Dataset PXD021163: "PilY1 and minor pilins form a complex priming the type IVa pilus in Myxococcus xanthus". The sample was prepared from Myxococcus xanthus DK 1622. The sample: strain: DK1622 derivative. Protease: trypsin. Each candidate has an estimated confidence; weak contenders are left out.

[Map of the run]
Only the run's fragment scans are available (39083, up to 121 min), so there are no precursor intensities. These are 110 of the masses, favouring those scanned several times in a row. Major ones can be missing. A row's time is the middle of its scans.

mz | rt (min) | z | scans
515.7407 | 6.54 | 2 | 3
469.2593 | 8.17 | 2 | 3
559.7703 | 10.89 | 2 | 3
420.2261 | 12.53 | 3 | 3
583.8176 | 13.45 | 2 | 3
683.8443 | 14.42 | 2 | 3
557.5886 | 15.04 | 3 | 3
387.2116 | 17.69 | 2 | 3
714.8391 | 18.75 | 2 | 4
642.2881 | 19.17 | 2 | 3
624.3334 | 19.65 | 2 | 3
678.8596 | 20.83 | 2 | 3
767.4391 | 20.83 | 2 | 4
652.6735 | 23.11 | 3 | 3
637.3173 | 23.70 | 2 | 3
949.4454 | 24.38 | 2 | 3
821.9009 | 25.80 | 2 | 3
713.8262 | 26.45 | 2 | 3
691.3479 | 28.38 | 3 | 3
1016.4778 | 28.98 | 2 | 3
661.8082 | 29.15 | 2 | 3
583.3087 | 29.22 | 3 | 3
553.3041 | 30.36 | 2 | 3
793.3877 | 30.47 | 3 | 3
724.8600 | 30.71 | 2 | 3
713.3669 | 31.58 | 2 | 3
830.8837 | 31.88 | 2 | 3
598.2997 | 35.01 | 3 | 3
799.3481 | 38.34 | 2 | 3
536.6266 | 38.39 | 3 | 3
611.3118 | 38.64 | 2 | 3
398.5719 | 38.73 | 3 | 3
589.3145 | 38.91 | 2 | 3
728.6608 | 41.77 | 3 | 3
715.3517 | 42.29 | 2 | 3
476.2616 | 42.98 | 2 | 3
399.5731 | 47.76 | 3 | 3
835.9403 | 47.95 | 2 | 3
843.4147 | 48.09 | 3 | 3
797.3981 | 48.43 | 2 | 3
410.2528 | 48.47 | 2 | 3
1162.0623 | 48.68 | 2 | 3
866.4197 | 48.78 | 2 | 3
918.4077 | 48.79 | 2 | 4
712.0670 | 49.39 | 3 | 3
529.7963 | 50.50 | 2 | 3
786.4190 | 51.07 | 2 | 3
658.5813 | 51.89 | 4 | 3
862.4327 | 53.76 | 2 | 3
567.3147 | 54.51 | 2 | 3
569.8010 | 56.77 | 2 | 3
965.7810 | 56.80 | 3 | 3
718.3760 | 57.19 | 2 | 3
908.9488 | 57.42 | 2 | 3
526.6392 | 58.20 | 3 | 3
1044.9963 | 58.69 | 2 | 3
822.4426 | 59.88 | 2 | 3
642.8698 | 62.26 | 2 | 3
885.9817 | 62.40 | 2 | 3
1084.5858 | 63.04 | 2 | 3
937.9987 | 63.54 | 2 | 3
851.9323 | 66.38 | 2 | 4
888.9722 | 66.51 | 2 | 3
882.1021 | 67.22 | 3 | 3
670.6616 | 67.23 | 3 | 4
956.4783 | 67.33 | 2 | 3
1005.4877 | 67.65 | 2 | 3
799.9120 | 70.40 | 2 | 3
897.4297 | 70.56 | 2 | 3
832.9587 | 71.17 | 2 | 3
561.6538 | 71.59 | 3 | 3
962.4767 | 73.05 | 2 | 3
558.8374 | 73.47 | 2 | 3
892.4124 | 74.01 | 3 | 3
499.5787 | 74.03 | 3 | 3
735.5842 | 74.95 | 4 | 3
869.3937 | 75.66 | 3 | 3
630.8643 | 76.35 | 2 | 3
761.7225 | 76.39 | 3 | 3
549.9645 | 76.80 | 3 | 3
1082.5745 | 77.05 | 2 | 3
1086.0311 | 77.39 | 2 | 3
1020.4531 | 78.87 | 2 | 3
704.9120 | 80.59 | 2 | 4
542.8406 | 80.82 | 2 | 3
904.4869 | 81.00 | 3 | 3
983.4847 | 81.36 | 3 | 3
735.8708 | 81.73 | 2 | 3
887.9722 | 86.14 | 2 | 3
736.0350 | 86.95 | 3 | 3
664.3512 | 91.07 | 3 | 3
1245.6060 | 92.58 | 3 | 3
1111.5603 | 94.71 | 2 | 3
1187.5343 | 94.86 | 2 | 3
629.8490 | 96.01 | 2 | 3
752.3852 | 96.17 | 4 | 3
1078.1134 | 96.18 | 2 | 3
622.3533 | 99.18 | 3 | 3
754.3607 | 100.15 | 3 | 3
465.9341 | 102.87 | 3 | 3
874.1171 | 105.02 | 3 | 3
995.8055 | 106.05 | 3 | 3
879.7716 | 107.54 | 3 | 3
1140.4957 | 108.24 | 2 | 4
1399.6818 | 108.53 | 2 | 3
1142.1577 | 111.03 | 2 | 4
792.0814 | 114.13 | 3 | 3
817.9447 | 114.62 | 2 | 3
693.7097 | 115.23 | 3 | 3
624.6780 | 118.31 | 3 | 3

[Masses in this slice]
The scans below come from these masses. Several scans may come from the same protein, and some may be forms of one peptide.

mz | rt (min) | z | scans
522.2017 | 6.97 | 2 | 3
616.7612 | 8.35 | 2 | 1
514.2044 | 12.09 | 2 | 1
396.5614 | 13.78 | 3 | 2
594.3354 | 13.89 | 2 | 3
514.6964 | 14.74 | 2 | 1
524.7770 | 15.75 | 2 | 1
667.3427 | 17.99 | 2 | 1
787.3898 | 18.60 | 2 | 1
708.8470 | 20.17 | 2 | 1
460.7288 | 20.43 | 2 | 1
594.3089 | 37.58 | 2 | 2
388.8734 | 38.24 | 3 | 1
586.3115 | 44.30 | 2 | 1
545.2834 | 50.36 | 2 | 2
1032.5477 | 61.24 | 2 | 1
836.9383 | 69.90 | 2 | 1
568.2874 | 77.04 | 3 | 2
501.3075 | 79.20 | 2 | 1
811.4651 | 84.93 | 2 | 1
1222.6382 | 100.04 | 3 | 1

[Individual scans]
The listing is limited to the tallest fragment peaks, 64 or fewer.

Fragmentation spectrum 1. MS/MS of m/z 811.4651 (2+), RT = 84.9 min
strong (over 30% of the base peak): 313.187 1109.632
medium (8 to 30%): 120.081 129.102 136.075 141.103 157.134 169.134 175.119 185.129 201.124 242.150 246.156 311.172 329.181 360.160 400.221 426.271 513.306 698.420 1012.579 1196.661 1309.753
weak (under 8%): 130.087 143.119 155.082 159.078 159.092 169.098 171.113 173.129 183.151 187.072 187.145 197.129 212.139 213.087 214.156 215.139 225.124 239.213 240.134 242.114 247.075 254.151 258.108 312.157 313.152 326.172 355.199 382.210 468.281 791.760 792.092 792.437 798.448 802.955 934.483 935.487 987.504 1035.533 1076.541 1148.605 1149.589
Sequences that fit: {"AIQLSPGGSIPELLAR": "secure, 99%"}
Interpreted peaks: 1109.63 (y11); 313.19 (b3); 1196.66 (y12); 175.12 (y1); 185.13 (b2); 157.13 (a2); 242.15 (IQ internal); 698.42 (y6); 1309.75 (y13); 201.12 (LS internal); 329.18 (QLS internal); 246.16 (y2); 1012.58 (y10); 426.27 (b4); 311.17 (QLS-H2O internal); 513.31 (b5); 355.20 (LSPG internal); 802.96 (parent-NH3(2+)); 173.13 (LS-CO internal); 155.08 (PG internal); 214.16 (IQ-CO internal); 242.11 (SPG internal)

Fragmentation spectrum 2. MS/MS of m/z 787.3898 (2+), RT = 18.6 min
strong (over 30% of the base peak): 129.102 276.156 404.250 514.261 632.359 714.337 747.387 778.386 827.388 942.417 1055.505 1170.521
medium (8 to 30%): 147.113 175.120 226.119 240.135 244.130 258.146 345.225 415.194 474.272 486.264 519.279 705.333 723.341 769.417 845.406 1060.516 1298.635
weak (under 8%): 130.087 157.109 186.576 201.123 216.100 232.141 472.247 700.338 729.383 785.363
Sequences that fit: {"REEVPTDN[Deamidated]LDKEK": "secure, 99%"}
Interpreted peaks: 827.39 (b7); 942.42 (b8); 747.39 (y6); 129.10 (y1-H2O); 778.39 (parent-H2O(2+)); 632.36 (y5); 1170.52 (b10); 514.26 (b4); 714.34 (b12(2+)); 404.25 (y3); 1055.51 (b9); 276.16 (y2); 258.15 (y2-H2O); 244.13 (DK internal); 415.19 (b3); 1060.52 (y9); 705.33 (b12-H2O(2+)); 486.26 (a4); 147.11 (y1); 519.28 (y4); 729.38 (y6-H2O); 700.34 (y12-H2O(2+)); 130.09 (y1-NH3)

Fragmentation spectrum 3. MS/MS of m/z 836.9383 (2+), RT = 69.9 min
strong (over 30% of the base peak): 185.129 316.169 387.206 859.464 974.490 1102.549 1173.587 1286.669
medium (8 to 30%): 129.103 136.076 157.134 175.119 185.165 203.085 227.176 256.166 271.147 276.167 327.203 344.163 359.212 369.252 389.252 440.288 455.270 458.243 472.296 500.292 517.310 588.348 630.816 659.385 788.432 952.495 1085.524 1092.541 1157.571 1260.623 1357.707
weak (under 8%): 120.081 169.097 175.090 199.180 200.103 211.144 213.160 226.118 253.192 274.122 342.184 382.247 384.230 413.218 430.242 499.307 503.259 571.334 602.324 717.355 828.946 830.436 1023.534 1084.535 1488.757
Sequences that fit: {"ALMALAQDAEAAQLTR": "secure, 99%"}
Interpreted peaks: 1173.59 (y11); 316.17 (b3); 1102.55 (y10); 387.21 (b4); 974.49 (y9); 185.13 (b2); 859.46 (y8); 1286.67 (y12); 175.12 (y1); 157.13 (a2); 659.39 (y6); 256.17 (ALA internal); 788.43 (y7); 1357.71 (y13); 203.09 (MA internal); 588.35 (y5); 500.29 (b5); 517.31 (y4); 472.30 (a5); 1085.52 (b11); 359.21 (a4); 276.17 (y2); 389.25 (y3); 1084.54 (y10-H2O); 571.33 (b6); 1488.76 (y14); 175.09 (MA-CO internal); 200.10 (AQ internal)

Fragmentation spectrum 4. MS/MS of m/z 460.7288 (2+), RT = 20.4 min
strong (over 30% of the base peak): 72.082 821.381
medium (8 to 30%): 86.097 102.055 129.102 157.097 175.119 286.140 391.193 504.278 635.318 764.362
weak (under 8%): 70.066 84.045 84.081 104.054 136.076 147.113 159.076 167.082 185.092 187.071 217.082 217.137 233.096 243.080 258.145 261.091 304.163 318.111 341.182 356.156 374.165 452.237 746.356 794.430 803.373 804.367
Sequences that fit: {"VGEMISER": "secure, 99%"}
Interpreted peaks: 72.08 (imm(V)); 821.38 (y7); 157.10 (b2); 391.19 (y3); 635.32 (y5); 504.28 (y4); 286.14 (b3); 102.06 (imm(E)); 86.10 (imm(L/I)); 175.12 (y1); 764.36 (y6); 129.10 (a2); 187.07 (GE internal); 318.11 (GEM internal); 104.05 (imm(M)); 374.17 (y3-NH3); 84.05 (imm(E-H2O)); 803.37 (y7-H2O); 261.09 (EM internal); 258.15 (a3); 159.08 (GE-CO internal); 304.16 (y2); 746.36 (y6-H2O); 233.10 (EM-CO internal); 217.08 (SE internal); 243.08 (EM-H2O internal)

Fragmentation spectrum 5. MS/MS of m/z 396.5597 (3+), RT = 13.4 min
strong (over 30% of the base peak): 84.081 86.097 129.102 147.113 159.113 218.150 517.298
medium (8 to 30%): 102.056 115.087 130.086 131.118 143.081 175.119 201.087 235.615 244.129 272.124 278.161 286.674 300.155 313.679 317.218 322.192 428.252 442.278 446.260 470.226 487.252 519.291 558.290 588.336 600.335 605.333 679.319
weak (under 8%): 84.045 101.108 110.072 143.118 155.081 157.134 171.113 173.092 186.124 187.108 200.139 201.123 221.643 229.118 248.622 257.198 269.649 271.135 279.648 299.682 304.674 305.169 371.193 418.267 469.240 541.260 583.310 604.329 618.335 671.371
Sequences that fit: {"KKDDLAAEVAK": "secure, 99%"}
Interpreted peaks: 86.10 (imm(L/I)); 84.08 (imm(K-NH3)); 129.10 (b2(2+)); 159.11 (y3(2+)); 517.30 (y5); 218.15 (y2); 147.11 (y1); 317.22 (y3); 588.34 (y6); 446.26 (y4); 130.09 (y1-NH3); 201.09 (AE internal); 487.25 (b4); 300.16 (DLA internal); 143.08 (AA internal); 235.62 (b4-NH3(2+)); 600.34 (b5); 428.25 (y4-H2O); 115.09 (AA-CO internal); 102.06 (imm(E)); 272.12 (AAE internal); 244.13 (b4(2+)); 470.23 (b4-NH3); 200.14 (y2-H2O); 201.12 (y2-NH3); 84.05 (imm(E-H2O)); 671.37 (b6); 173.09 (AE-CO internal); 371.19 (DLAA internal); 469.24 (b4-H2O); 143.12 (VA-CO internal); 101.11 (a1); 229.12 (DL internal); 583.31 (b5-NH3); 171.11 (VA internal); 257.20 (b2)

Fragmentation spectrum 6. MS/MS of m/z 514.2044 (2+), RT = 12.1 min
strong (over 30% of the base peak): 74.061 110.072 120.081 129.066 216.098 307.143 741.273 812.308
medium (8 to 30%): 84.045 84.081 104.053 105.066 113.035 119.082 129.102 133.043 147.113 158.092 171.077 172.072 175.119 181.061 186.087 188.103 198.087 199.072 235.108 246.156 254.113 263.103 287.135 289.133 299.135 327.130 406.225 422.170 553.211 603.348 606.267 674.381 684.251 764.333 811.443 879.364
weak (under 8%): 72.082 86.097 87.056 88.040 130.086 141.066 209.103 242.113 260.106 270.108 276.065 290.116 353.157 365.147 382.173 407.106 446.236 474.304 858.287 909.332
Sequences that fit: {"TNAGMMDC[Carbamidomethyl]K": "secure, 99%"}
Interpreted peaks: 216.10 (b2); 307.14 (y2); 74.06 (a1); 129.07 (AG internal); 741.27 (y6); 812.31 (y7); 553.21 (y4); 422.17 (y3); 104.05 (imm(M)); 327.13 (b4-NH3); 199.07 (b2-NH3); 684.25 (y5); 129.10 (y1-H2O); 147.11 (y1); 287.14 (b3); 158.09 (NA-CO internal); 188.10 (a2); 84.08 (imm(K-NH3)); 133.04 (imm(C(cam))); 198.09 (b2-H2O); 289.13 (y2-H2O); 186.09 (NA internal); 130.09 (y1-NH3); 87.06 (imm(N)); 88.04 (imm(D)); 909.33 (y8-NH3); 260.11 (AGM internal); 407.11 (MDC[Carbamidomethyl] internal); 290.12 (y2-NH3); 270.11 (b3-NH3); 276.07 (DC[Carbamidomethyl] internal)

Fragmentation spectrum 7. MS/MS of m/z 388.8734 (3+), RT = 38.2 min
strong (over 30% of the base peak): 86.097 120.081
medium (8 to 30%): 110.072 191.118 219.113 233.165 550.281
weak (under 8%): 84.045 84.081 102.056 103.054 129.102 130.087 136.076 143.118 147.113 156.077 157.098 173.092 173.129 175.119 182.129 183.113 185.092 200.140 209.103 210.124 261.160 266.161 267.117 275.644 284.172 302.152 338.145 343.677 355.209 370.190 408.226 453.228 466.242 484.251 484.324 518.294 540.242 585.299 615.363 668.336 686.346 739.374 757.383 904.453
Sequences that fit: {"FIFATTEAHK": "secure, 99%"}
Interpreted peaks: 120.08 (imm(F)); 86.10 (imm(L/I)); 233.17 (a2); 191.12 (FA-CO internal); 219.11 (FA internal); 110.07 (imm(H)); 686.35 (y6); 261.16 (b2); 284.17 (y2); 757.38 (y7); 129.10 (y1-H2O); 585.30 (y5); 84.08 (imm(K-NH3)); 147.11 (y1); 266.16 (y2-H2O); 355.21 (y3); 209.10 (AH internal); 484.25 (y4); 130.09 (y1-NH3); 84.05 (imm(E-H2O)); 739.37 (y7-H2O); 102.06 (imm(E)); 668.34 (y6-H2O); 338.15 (EAH internal); 343.68 (y6(2+)); 370.19 (y7-H2O(2+)); 408.23 (b3); 173.09 (AT internal); 466.24 (y4-H2O); 904.45 (y8)

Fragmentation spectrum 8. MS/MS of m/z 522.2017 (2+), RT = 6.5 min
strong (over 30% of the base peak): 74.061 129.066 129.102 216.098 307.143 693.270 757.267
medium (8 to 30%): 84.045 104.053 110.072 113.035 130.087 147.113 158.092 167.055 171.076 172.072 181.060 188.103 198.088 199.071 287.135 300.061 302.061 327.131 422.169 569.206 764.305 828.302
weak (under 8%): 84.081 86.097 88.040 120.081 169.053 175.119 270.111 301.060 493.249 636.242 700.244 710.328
Compared with scan 6, this peptide measures about 15.99 Da heavier. The peaks in common include that scan's b2, b3, y1, y2 and y3. Moved by the same mass: that scan's y4 to 569.21, y5 to 700.24, y6 to 757.27, y7 to 828.30.
Sequences that fit: {"TNAGMM[Oxidation]DC[Carbamidomethyl]K": "probable, 95%"}
Interpreted peaks: 216.10 (b2); 74.06 (a1); 307.14 (y2); 129.10 (y1-H2O); 129.07 (AG internal); 757.27 (y6); 693.27 (y6-CH4SO); 828.30 (y7); 422.17 (y3); 764.31 (y7-CH4SO); 199.07 (b2-NH3); 198.09 (b2-H2O); 147.11 (y1); 104.05 (imm(M)); 287.14 (b3); 130.09 (y1-NH3); 188.10 (a2); 569.21 (y4); 327.13 (b4-NH3); 84.08 (imm(K-NH3)); 700.24 (y5); 270.11 (b3-NH3); 88.04 (imm(D))

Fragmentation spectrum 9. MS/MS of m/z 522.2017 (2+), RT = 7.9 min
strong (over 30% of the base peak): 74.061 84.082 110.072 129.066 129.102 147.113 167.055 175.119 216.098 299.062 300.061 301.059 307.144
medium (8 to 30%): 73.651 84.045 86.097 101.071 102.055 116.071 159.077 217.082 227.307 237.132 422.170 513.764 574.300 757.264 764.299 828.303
The same precursor as scan 8. The peaks in common include that scan's b2, y1, y2, y3, y6 and y7.
Sequences that fit: {"TNAGMM[Oxidation]DC[Carbamidomethyl]K": "uncertain, 50%", "TNAGM[Oxidation]MDC[Carbamidomethyl]K": "uncertain, 45%"}
Interpreted peaks for the first candidate: 74.06 (a1); 307.14 (y2); 216.10 (b2); 129.10 (y1-H2O); 84.08 (imm(K-NH3)); 147.11 (y1); 757.26 (y6); 828.30 (y7); 422.17 (y3)

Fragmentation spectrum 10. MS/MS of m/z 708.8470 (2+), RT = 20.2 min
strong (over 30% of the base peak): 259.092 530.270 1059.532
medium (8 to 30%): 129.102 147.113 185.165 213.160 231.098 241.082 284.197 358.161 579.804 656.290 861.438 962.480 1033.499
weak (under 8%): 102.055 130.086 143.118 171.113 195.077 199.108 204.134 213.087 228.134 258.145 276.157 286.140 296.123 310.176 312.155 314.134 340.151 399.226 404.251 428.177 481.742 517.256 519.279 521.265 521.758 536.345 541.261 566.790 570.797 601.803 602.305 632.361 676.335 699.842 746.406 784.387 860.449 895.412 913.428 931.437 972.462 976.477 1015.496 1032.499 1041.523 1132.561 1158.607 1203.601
Against scan 2, the neutral mass is about 157.09 Da lighter. Shared peaks include scan 2's y1, y2, y3, y4 and y5.
Sequences that fit: {"EEVPTDNLDKEK": "secure, 99%"}
Interpreted peaks: 259.09 (b2); 1059.53 (y9); 530.27 (y9(2+)); 231.10 (a2); 241.08 (b2-H2O); 962.48 (y8); 861.44 (y7); 579.80 (y10(2+)); 129.10 (y1-H2O); 147.11 (y1); 358.16 (b3); 656.29 (PTDNLD internal); 171.11 (PT-CO internal); 746.41 (y6); 521.27 (y9-H2O(2+)); 1041.52 (y9-H2O); 404.25 (y3); 519.28 (y4); 199.11 (PT internal); 521.76 (y9-NH3(2+)); 340.15 (b3-H2O); 314.13 (PTD internal); 699.84 (parent-H2O(2+)); 130.09 (y1-NH3); 1158.61 (y10); 102.06 (a1); 258.15 (y2-H2O); 276.16 (y2); 481.74 (y8(2+)); 541.26 (PTDNL internal); 428.18 (PTDN internal); 228.13 (NL internal); 632.36 (y5); 570.80 (y10-H2O(2+)); 296.12 (PTD-H2O internal)

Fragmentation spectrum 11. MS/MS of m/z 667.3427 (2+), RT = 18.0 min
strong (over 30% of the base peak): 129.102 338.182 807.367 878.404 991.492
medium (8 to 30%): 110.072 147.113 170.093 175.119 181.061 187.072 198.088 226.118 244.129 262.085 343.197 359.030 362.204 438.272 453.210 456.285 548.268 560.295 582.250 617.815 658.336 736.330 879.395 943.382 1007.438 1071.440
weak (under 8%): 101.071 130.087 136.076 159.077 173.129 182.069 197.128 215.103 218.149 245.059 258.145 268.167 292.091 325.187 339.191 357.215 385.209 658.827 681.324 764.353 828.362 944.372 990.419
Sequences that fit: {"VDKLAAGMGEGSAK": "secure, 99%"}
Interpreted peaks: 129.10 (y1-H2O); 878.40 (y10); 807.37 (y9); 991.49 (y11); 736.33 (y8); 456.29 (b4); 438.27 (b4-H2O); 548.27 (y6); 362.20 (y4); 147.11 (y1); 560.30 (y12(2+)); 343.20 (b3); 658.34 (parent-H2O(2+)); 617.82 (y13(2+)); 215.10 (b2); 357.22 (DKL internal); 325.19 (b3-H2O); 658.83 (parent-NH3(2+)); 130.09 (y1-NH3); 218.15 (y2)
Probable co-eluting peptide: NM[Oxidation]QDM[Oxidation]VEDYR, 2+, precursor 666.76. Ions: 175.12 (y1); 262.09 (b2); 338.18 (y2); 453.21 (y3); 582.25 (y4); 681.32 (y5); 828.36 (y6); 943.38 (y7); 1071.44 (y8)

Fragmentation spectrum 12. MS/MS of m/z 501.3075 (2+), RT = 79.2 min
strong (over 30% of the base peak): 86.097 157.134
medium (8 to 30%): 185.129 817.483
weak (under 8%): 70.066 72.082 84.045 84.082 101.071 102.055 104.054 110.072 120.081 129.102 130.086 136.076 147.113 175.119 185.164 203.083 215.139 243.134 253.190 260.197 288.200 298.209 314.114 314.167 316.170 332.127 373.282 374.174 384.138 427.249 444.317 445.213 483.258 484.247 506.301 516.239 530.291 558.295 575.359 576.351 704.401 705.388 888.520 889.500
Sequences that fit: {"LALEMALLK": "secure, 99%"}
Interpreted peaks: 86.10 (imm(L/I)); 157.13 (a2); 185.13 (b2); 817.48 (y7); 704.40 (y6); 575.36 (y5); 129.10 (y1-H2O); 260.20 (y2); 84.08 (imm(K-NH3)); 445.21 (ALEM internal); 147.11 (y1); 888.52 (y8); 243.13 (LE internal); 316.17 (MAL internal); 215.14 (LE-CO internal); 373.28 (y3); 444.32 (y4); 84.05 (imm(E-H2O)); 332.13 (EMA internal); 374.17 (LEM internal); 558.30 (b5); 102.06 (imm(E)); 130.09 (y1-NH3); 427.25 (b4); 298.21 (b3); 203.08 (MA internal); 104.05 (imm(M)); 314.11 (EMA-H2O internal)

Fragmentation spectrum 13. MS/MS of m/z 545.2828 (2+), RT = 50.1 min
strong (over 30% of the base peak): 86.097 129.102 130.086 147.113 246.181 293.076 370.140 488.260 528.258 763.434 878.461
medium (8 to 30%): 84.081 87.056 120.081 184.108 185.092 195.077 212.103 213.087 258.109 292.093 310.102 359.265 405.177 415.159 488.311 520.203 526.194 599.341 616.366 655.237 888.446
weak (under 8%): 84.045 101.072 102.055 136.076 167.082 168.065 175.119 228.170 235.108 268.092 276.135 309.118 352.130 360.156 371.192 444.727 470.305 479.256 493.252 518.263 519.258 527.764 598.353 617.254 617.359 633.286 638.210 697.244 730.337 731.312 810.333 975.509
Sequences that fit: {"NPDFQELVK": "secure, 99%"}
Interpreted peaks: 147.11 (y1); 246.18 (y2); 130.09 (y1-NH3); 86.10 (imm(L/I)); 129.10 (y1-H2O); 763.43 (y6); 878.46 (y7); 488.26 (y8(2+)); 84.08 (imm(K-NH3)); 195.08 (b2-NH3); 359.27 (y3); 213.09 (PD internal); 120.08 (imm(F)); 212.10 (b2); 488.31 (y4); 184.11 (a2); 185.09 (PD-CO internal); 87.06 (a1); 616.37 (y5); 599.34 (y5-NH3); 310.10 (b3-NH3); 520.20 (DFQE internal); 405.18 (FQE internal); 258.11 (QE internal); 276.14 (FQ internal); 617.25 (PDFQE internal); 518.26 (FQEL internal); 371.19 (QEL internal); 101.07 (imm(Q)); 479.26 (y8-H2O(2+)); 730.34 (PDFQEL internal); 598.35 (y5-H2O); 975.51 (y8); 84.05 (imm(E-H2O)); 102.06 (imm(E)); 309.12 (b3-H2O); 360.16 (PDF internal); 228.17 (y2-H2O)

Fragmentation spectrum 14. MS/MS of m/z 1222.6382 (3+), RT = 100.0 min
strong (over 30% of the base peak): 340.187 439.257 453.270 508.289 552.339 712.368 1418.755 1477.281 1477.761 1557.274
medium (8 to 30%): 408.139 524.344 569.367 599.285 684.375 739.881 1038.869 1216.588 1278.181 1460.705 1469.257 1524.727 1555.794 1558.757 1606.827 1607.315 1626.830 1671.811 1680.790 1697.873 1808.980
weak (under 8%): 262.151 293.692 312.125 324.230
Sequences that fit: none found

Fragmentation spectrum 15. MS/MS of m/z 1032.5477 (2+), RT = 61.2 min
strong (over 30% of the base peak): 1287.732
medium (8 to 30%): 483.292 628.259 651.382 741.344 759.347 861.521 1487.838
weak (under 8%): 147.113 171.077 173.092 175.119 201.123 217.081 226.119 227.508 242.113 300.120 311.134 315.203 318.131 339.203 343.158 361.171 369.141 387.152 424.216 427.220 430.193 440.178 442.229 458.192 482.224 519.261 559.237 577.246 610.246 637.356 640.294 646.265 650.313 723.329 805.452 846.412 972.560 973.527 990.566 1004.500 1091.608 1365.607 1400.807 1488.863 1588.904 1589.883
Sequences that fit: {"SETSATSLPVTEPLPAPAPAK": "secure, 99%"}
Interpreted peaks: 1287.73 (y13); 651.38 (y7); 861.52 (y9); 483.29 (y5); 759.35 (b8-H2O); 1487.84 (y15); 315.20 (y3); 1400.81 (y14); 646.27 (b7-H2O); 1091.61 (y11); 1588.90 (y16); 973.53 (y10-NH3); 217.08 (b2); 990.57 (y10); 458.19 (b5-H2O); 559.24 (b6-H2O); 300.12 (b3-H2O); 147.11 (y1); 361.17 (TSAT internal); 318.13 (b3); 972.56 (y10-H2O); 577.25 (b6); 427.22 (PVTE internal); 637.36 (PVTEPL internal); 387.15 (b4-H2O); 201.12 (y2-NH3); 173.09 (AT internal)

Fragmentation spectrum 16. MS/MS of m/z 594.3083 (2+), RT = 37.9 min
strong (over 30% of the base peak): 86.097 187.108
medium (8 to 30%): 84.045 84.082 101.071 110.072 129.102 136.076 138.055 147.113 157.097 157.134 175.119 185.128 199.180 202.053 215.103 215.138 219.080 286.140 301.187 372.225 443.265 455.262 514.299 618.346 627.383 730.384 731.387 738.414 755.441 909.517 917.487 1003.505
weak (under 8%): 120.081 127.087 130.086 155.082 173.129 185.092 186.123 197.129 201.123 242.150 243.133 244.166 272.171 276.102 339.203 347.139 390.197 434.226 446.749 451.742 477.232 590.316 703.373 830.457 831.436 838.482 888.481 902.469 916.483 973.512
Sequences that fit: {"DVAM[Oxidation]QIAAAGPK": "secure, 99%"}
Interpreted peaks: 86.10 (imm(L/I)); 187.11 (a2); 215.10 (b2); 755.44 (y8); 514.30 (y6); 129.10 (y1-H2O); 286.14 (b3); 627.38 (y7); 157.13 (IA-CO internal); 101.07 (imm(Q)); 84.08 (imm(K-NH3)); 219.08 (AM[Oxidation] internal); 738.41 (y8-NH3); 301.19 (y3); 147.11 (y1); 443.27 (y5); 84.05 (imm(Q-NH3)); 909.52 (y10-CH4SO); 372.23 (y4); 185.13 (IA internal); 973.51 (y10); 155.08 (GP internal); 347.14 (AM[Oxidation]Q internal); 838.48 (y9-CH4SO); 244.17 (y2); 127.09 (GP-CO internal); 242.15 (QI internal); 276.10 (M[Oxidation]Q internal); 130.09 (y1-NH3); 902.47 (y9); 451.74 (y9(2+))

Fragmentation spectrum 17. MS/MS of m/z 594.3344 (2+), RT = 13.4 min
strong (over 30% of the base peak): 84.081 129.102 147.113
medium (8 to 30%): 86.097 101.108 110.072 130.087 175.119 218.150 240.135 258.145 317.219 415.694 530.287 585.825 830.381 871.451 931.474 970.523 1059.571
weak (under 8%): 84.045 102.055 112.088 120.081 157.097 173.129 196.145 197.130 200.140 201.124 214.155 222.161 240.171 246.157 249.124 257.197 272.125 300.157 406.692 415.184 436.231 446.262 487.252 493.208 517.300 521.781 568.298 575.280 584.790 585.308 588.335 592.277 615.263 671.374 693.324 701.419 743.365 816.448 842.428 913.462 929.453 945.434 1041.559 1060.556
The same neutral mass as scan 5, in a different charge state and at about the same time. Recurring here: scan 5's b4, b6, y1, y2, y3, y4, y5 and y6.
Sequences that fit: {"KKDDLAAEVAK": "secure, 99%"}
Interpreted peaks: 84.08 (imm(K-NH3)); 129.10 (y1-H2O); 147.11 (y1); 931.47 (y9); 218.15 (y2); 585.83 (parent-NH3(2+)); 130.09 (y1-NH3); 1059.57 (y10); 871.45 (b8); 970.52 (b9); 101.11 (a1); 530.29 (y10(2+)); 317.22 (y3); 86.10 (imm(L/I)); 257.20 (b2); 588.34 (y6); 701.42 (y7); 816.45 (y8); 1041.56 (b10); 200.14 (y2-H2O); 102.06 (imm(E)); 240.17 (b2-NH3); 487.25 (b4); 517.30 (y5); 436.23 (b8(2+)); 84.05 (imm(E-H2O)); 446.26 (y4); 671.37 (b6); 300.16 (DLA internal); 272.13 (AAE internal); 415.18 (DDLA internal); 201.12 (y2-NH3); 913.46 (y9-H2O)

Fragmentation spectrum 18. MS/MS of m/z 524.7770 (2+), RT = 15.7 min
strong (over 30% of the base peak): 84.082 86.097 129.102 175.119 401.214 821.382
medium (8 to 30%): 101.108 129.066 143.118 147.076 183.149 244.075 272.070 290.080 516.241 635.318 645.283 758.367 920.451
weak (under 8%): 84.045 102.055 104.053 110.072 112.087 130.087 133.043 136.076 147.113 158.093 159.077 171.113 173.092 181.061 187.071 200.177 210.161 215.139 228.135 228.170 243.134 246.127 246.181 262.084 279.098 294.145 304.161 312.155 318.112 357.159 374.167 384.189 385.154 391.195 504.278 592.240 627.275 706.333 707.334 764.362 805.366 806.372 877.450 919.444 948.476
Against scan 4, this peptide measures about 128.10 Da heavier. The peaks in common include that scan's y1, y2, y3, y4, y5, y6 and y7.
Sequences that fit: {"KVGEMISER": "secure, 99%"}
Interpreted peaks: 84.08 (imm(K-NH3)); 821.38 (y7); 86.10 (imm(L/I)); 175.12 (y1); 920.45 (y8); 635.32 (y5); 101.11 (a1); 102.06 (imm(E)); 84.05 (imm(E-H2O)); 228.17 (b2); 391.20 (y3); 200.18 (a2); 504.28 (y4); 158.09 (y1-NH3); 318.11 (GEM internal); 210.16 (b2-H2O); 764.36 (y6); 104.05 (imm(M)); 374.17 (y3-NH3); 304.16 (y2); 112.09 (imm(R-NH3))

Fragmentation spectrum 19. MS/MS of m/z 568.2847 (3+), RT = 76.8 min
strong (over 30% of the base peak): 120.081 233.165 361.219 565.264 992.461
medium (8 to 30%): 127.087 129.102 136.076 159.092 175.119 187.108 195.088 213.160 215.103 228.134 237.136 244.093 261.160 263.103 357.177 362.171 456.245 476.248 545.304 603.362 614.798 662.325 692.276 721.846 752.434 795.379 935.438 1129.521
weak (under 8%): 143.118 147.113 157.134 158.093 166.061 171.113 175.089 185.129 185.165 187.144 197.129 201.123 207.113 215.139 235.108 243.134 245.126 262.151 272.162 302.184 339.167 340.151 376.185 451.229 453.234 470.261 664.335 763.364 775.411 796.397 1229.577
Sequences that fit: {"LFDVVHGC[Carbamidomethyl]IWDVSR": "secure, 99%"}
Interpreted peaks: 120.08 (imm(F)); 992.46 (y8); 233.17 (a2); 565.26 (y9(2+)); 361.22 (y3); 1129.52 (y9); 175.12 (y1); 662.33 (y5); 215.10 (DV internal); 187.11 (VS internal); 721.85 (y12(2+)); 159.09 (imm(W)); 476.25 (y4); 263.10 (FD internal); 362.17 (FDV internal); 795.38 (y13(2+)); 237.14 (VH internal); 935.44 (y7); 261.16 (b2); 614.80 (y10(2+)); 195.09 (HG internal); 775.41 (y6); 245.13 (y2-NH3); 451.23 (DVVH internal); 664.34 (y11(2+)); 158.09 (y1-NH3); 262.15 (y2); 376.19 (b3); 235.11 (FD-CO internal)

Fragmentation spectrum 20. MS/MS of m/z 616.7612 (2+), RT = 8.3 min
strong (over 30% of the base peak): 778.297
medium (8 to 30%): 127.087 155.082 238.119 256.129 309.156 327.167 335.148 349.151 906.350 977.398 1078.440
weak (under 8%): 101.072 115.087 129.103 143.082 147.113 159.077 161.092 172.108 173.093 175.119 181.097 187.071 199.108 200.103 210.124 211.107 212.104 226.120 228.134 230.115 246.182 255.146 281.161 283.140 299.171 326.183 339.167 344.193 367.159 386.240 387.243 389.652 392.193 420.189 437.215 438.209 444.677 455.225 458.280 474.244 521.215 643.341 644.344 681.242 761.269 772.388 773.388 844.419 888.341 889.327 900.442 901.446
Sequences that fit: {"GPTAQPC[Carbamidomethyl]GEC[Carbamidomethyl]R": "secure, 99%"}
Interpreted peaks: 778.30 (y6); 155.08 (b2); 256.13 (b3); 127.09 (a2); 309.16 (b4-H2O); 238.12 (b3-H2O); 906.35 (y7); 977.40 (y8); 327.17 (b4); 1078.44 (y9); 335.15 (y2); 889.33 (y7-NH3); 175.12 (y1); 437.22 (b5-H2O); 455.23 (b5); 389.65 (y6(2+)); 101.07 (imm(Q)); 521.22 (y4); 200.10 (AQ internal); 681.24 (y5); 444.68 (y7-H2O(2+)); 299.17 (a4); 159.08 (GE-CO internal); 181.10 (PT-H2O internal); 187.07 (GE internal); 228.13 (a3); 173.09 (TA internal); 199.11 (PT internal); 888.34 (y7-H2O); 761.27 (y6-NH3); 172.11 (AQ-CO internal); 226.12 (QP internal)

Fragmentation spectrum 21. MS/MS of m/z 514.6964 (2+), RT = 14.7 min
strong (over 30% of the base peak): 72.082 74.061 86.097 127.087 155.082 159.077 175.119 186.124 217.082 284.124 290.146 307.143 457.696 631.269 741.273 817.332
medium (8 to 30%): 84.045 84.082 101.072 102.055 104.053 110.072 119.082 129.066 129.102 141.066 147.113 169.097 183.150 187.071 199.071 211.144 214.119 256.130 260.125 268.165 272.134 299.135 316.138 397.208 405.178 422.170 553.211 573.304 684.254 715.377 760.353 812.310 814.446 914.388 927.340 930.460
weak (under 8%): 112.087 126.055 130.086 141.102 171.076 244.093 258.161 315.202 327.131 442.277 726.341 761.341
Compared with scan 6, this peptide measures about 0.98 Da heavier. Shared peaks include scan 6's y1, y2, y3, y4, y5, y6 and y7. Shifted by that mass: scan 6's b2 to 217.08.
Sequences that fit: {"TN[Deamidated]AGMMDC[Carbamidomethyl]K": "secure, 99%"}
Interpreted peaks: 74.06 (a1); 307.14 (y2); 217.08 (b2); 741.27 (y6); 129.10 (y1-H2O); 553.21 (y4); 422.17 (y3); 84.08 (imm(K-NH3)); 147.11 (y1); 812.31 (y7); 199.07 (b2-H2O); 104.05 (imm(M)); 927.34 (y8); 260.13 (a3); 684.25 (y5); 244.09 (N[Deamidated]AG internal); 130.09 (y1-NH3); 327.13 (b4-H2O)

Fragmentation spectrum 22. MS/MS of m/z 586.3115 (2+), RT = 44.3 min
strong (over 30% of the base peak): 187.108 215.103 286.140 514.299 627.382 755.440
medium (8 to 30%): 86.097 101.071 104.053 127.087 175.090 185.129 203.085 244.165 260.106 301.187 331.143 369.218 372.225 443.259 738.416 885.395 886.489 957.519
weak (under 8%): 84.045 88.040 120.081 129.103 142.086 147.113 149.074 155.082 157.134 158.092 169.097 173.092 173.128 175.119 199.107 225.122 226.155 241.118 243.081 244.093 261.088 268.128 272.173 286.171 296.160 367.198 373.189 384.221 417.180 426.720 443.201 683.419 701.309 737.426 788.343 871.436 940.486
Relative to scan 16, the neutral mass is about 15.99 Da lighter. Shared peaks include scan 16's y1, y2, y3, y4, y5, y6, y7 and y8. Moved by the same mass: scan 16's y9 to 886.49, y10 to 957.52.
Sequences that fit: {"DVAMQIAAAGPK": "secure, 99%"}
Interpreted peaks: 187.11 (a2); 215.10 (b2); 286.14 (b3); 627.38 (y7); 755.44 (y8); 514.30 (y6); 957.52 (y10); 301.19 (y3); 886.49 (y9); 443.26 (y5); 175.09 (AM-CO internal); 738.42 (y8-NH3); 372.23 (y4); 127.09 (GP-CO internal); 104.05 (imm(M)); 86.10 (imm(L/I)); 244.17 (y2); 331.14 (AMQ internal); 185.13 (IA internal); 101.07 (imm(Q)); 260.11 (MQ internal); 203.09 (AM internal); 157.13 (IA-CO internal); 226.16 (y2-H2O); 84.05 (imm(Q-NH3)); 417.18 (b4); 129.10 (y1-H2O); 88.04 (a1); 373.19 (MQI internal); 155.08 (GP internal); 940.49 (y10-NH3); 871.44 (b9); 147.11 (y1); 268.13 (b3-H2O)

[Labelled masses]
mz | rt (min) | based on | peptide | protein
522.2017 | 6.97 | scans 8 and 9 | TNAGMM[Oxidation]DC[Carbamidomethyl]K | tsf
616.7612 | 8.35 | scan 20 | GPTAQPC[Carbamidomethyl]GEC[Carbamidomethyl]R | dnaX
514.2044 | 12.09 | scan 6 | TNAGMMDC[Carbamidomethyl]K | tsf
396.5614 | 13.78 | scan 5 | KKDDLAAEVAK | tsf
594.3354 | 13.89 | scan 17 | KKDDLAAEVAK | tsf
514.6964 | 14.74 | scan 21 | TN[Deamidated]AGMMDC[Carbamidomethyl]K | tsf
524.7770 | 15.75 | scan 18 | KVGEMISER | tsf
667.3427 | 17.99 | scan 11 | VDKLAAGMGEGSAK | dnaX
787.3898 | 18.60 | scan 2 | REEVPTDN[Deamidated]LDKEK | tsf
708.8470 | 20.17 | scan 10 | EEVPTDNLDKEK | tsf
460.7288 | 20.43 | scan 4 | VGEMISER | tsf
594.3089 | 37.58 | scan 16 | DVAM[Oxidation]QIAAAGPK | tsf
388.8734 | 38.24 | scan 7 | FIFATTEAHK | dnaX
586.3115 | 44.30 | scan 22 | DVAMQIAAAGPK | tsf
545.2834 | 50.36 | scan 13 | NPDFQELVK | tsf
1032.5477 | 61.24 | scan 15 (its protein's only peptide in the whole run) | SETSATSLPVTEPLPAPAPAK | rlmN2 (rests on one peptide)
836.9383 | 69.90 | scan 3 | ALMALAQDAEAAQLTR | dnaX
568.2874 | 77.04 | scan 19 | LFDVVHGC[Carbamidomethyl]IWDVSR | dnaX
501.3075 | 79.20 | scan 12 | LALEMALLK | dnaX
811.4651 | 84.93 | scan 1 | AIQLSPGGSIPELLAR | dnaX
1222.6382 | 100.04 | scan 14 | unlabelled | -

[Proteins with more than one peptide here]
- Scans 1, 3, 7, 11, 12, 19 and 20: 7 peptides of DNA polymerase III subunit gamma/tau (dnaX, Q1DAZ7). These scans cover residues 67-77, 152-161, 312-341 and 347-385 of its 402 residues.
- Scans 2, 4, 5, 6, 8, 9, 10, 13, 16, 17, 18, 21 and 22: 8 peptides of Elongation factor Ts (tsf, Q1D1I0). These scans cover residues 16-24, 87-107, 111-123, 169-177 and 202-212 of its 217 residues.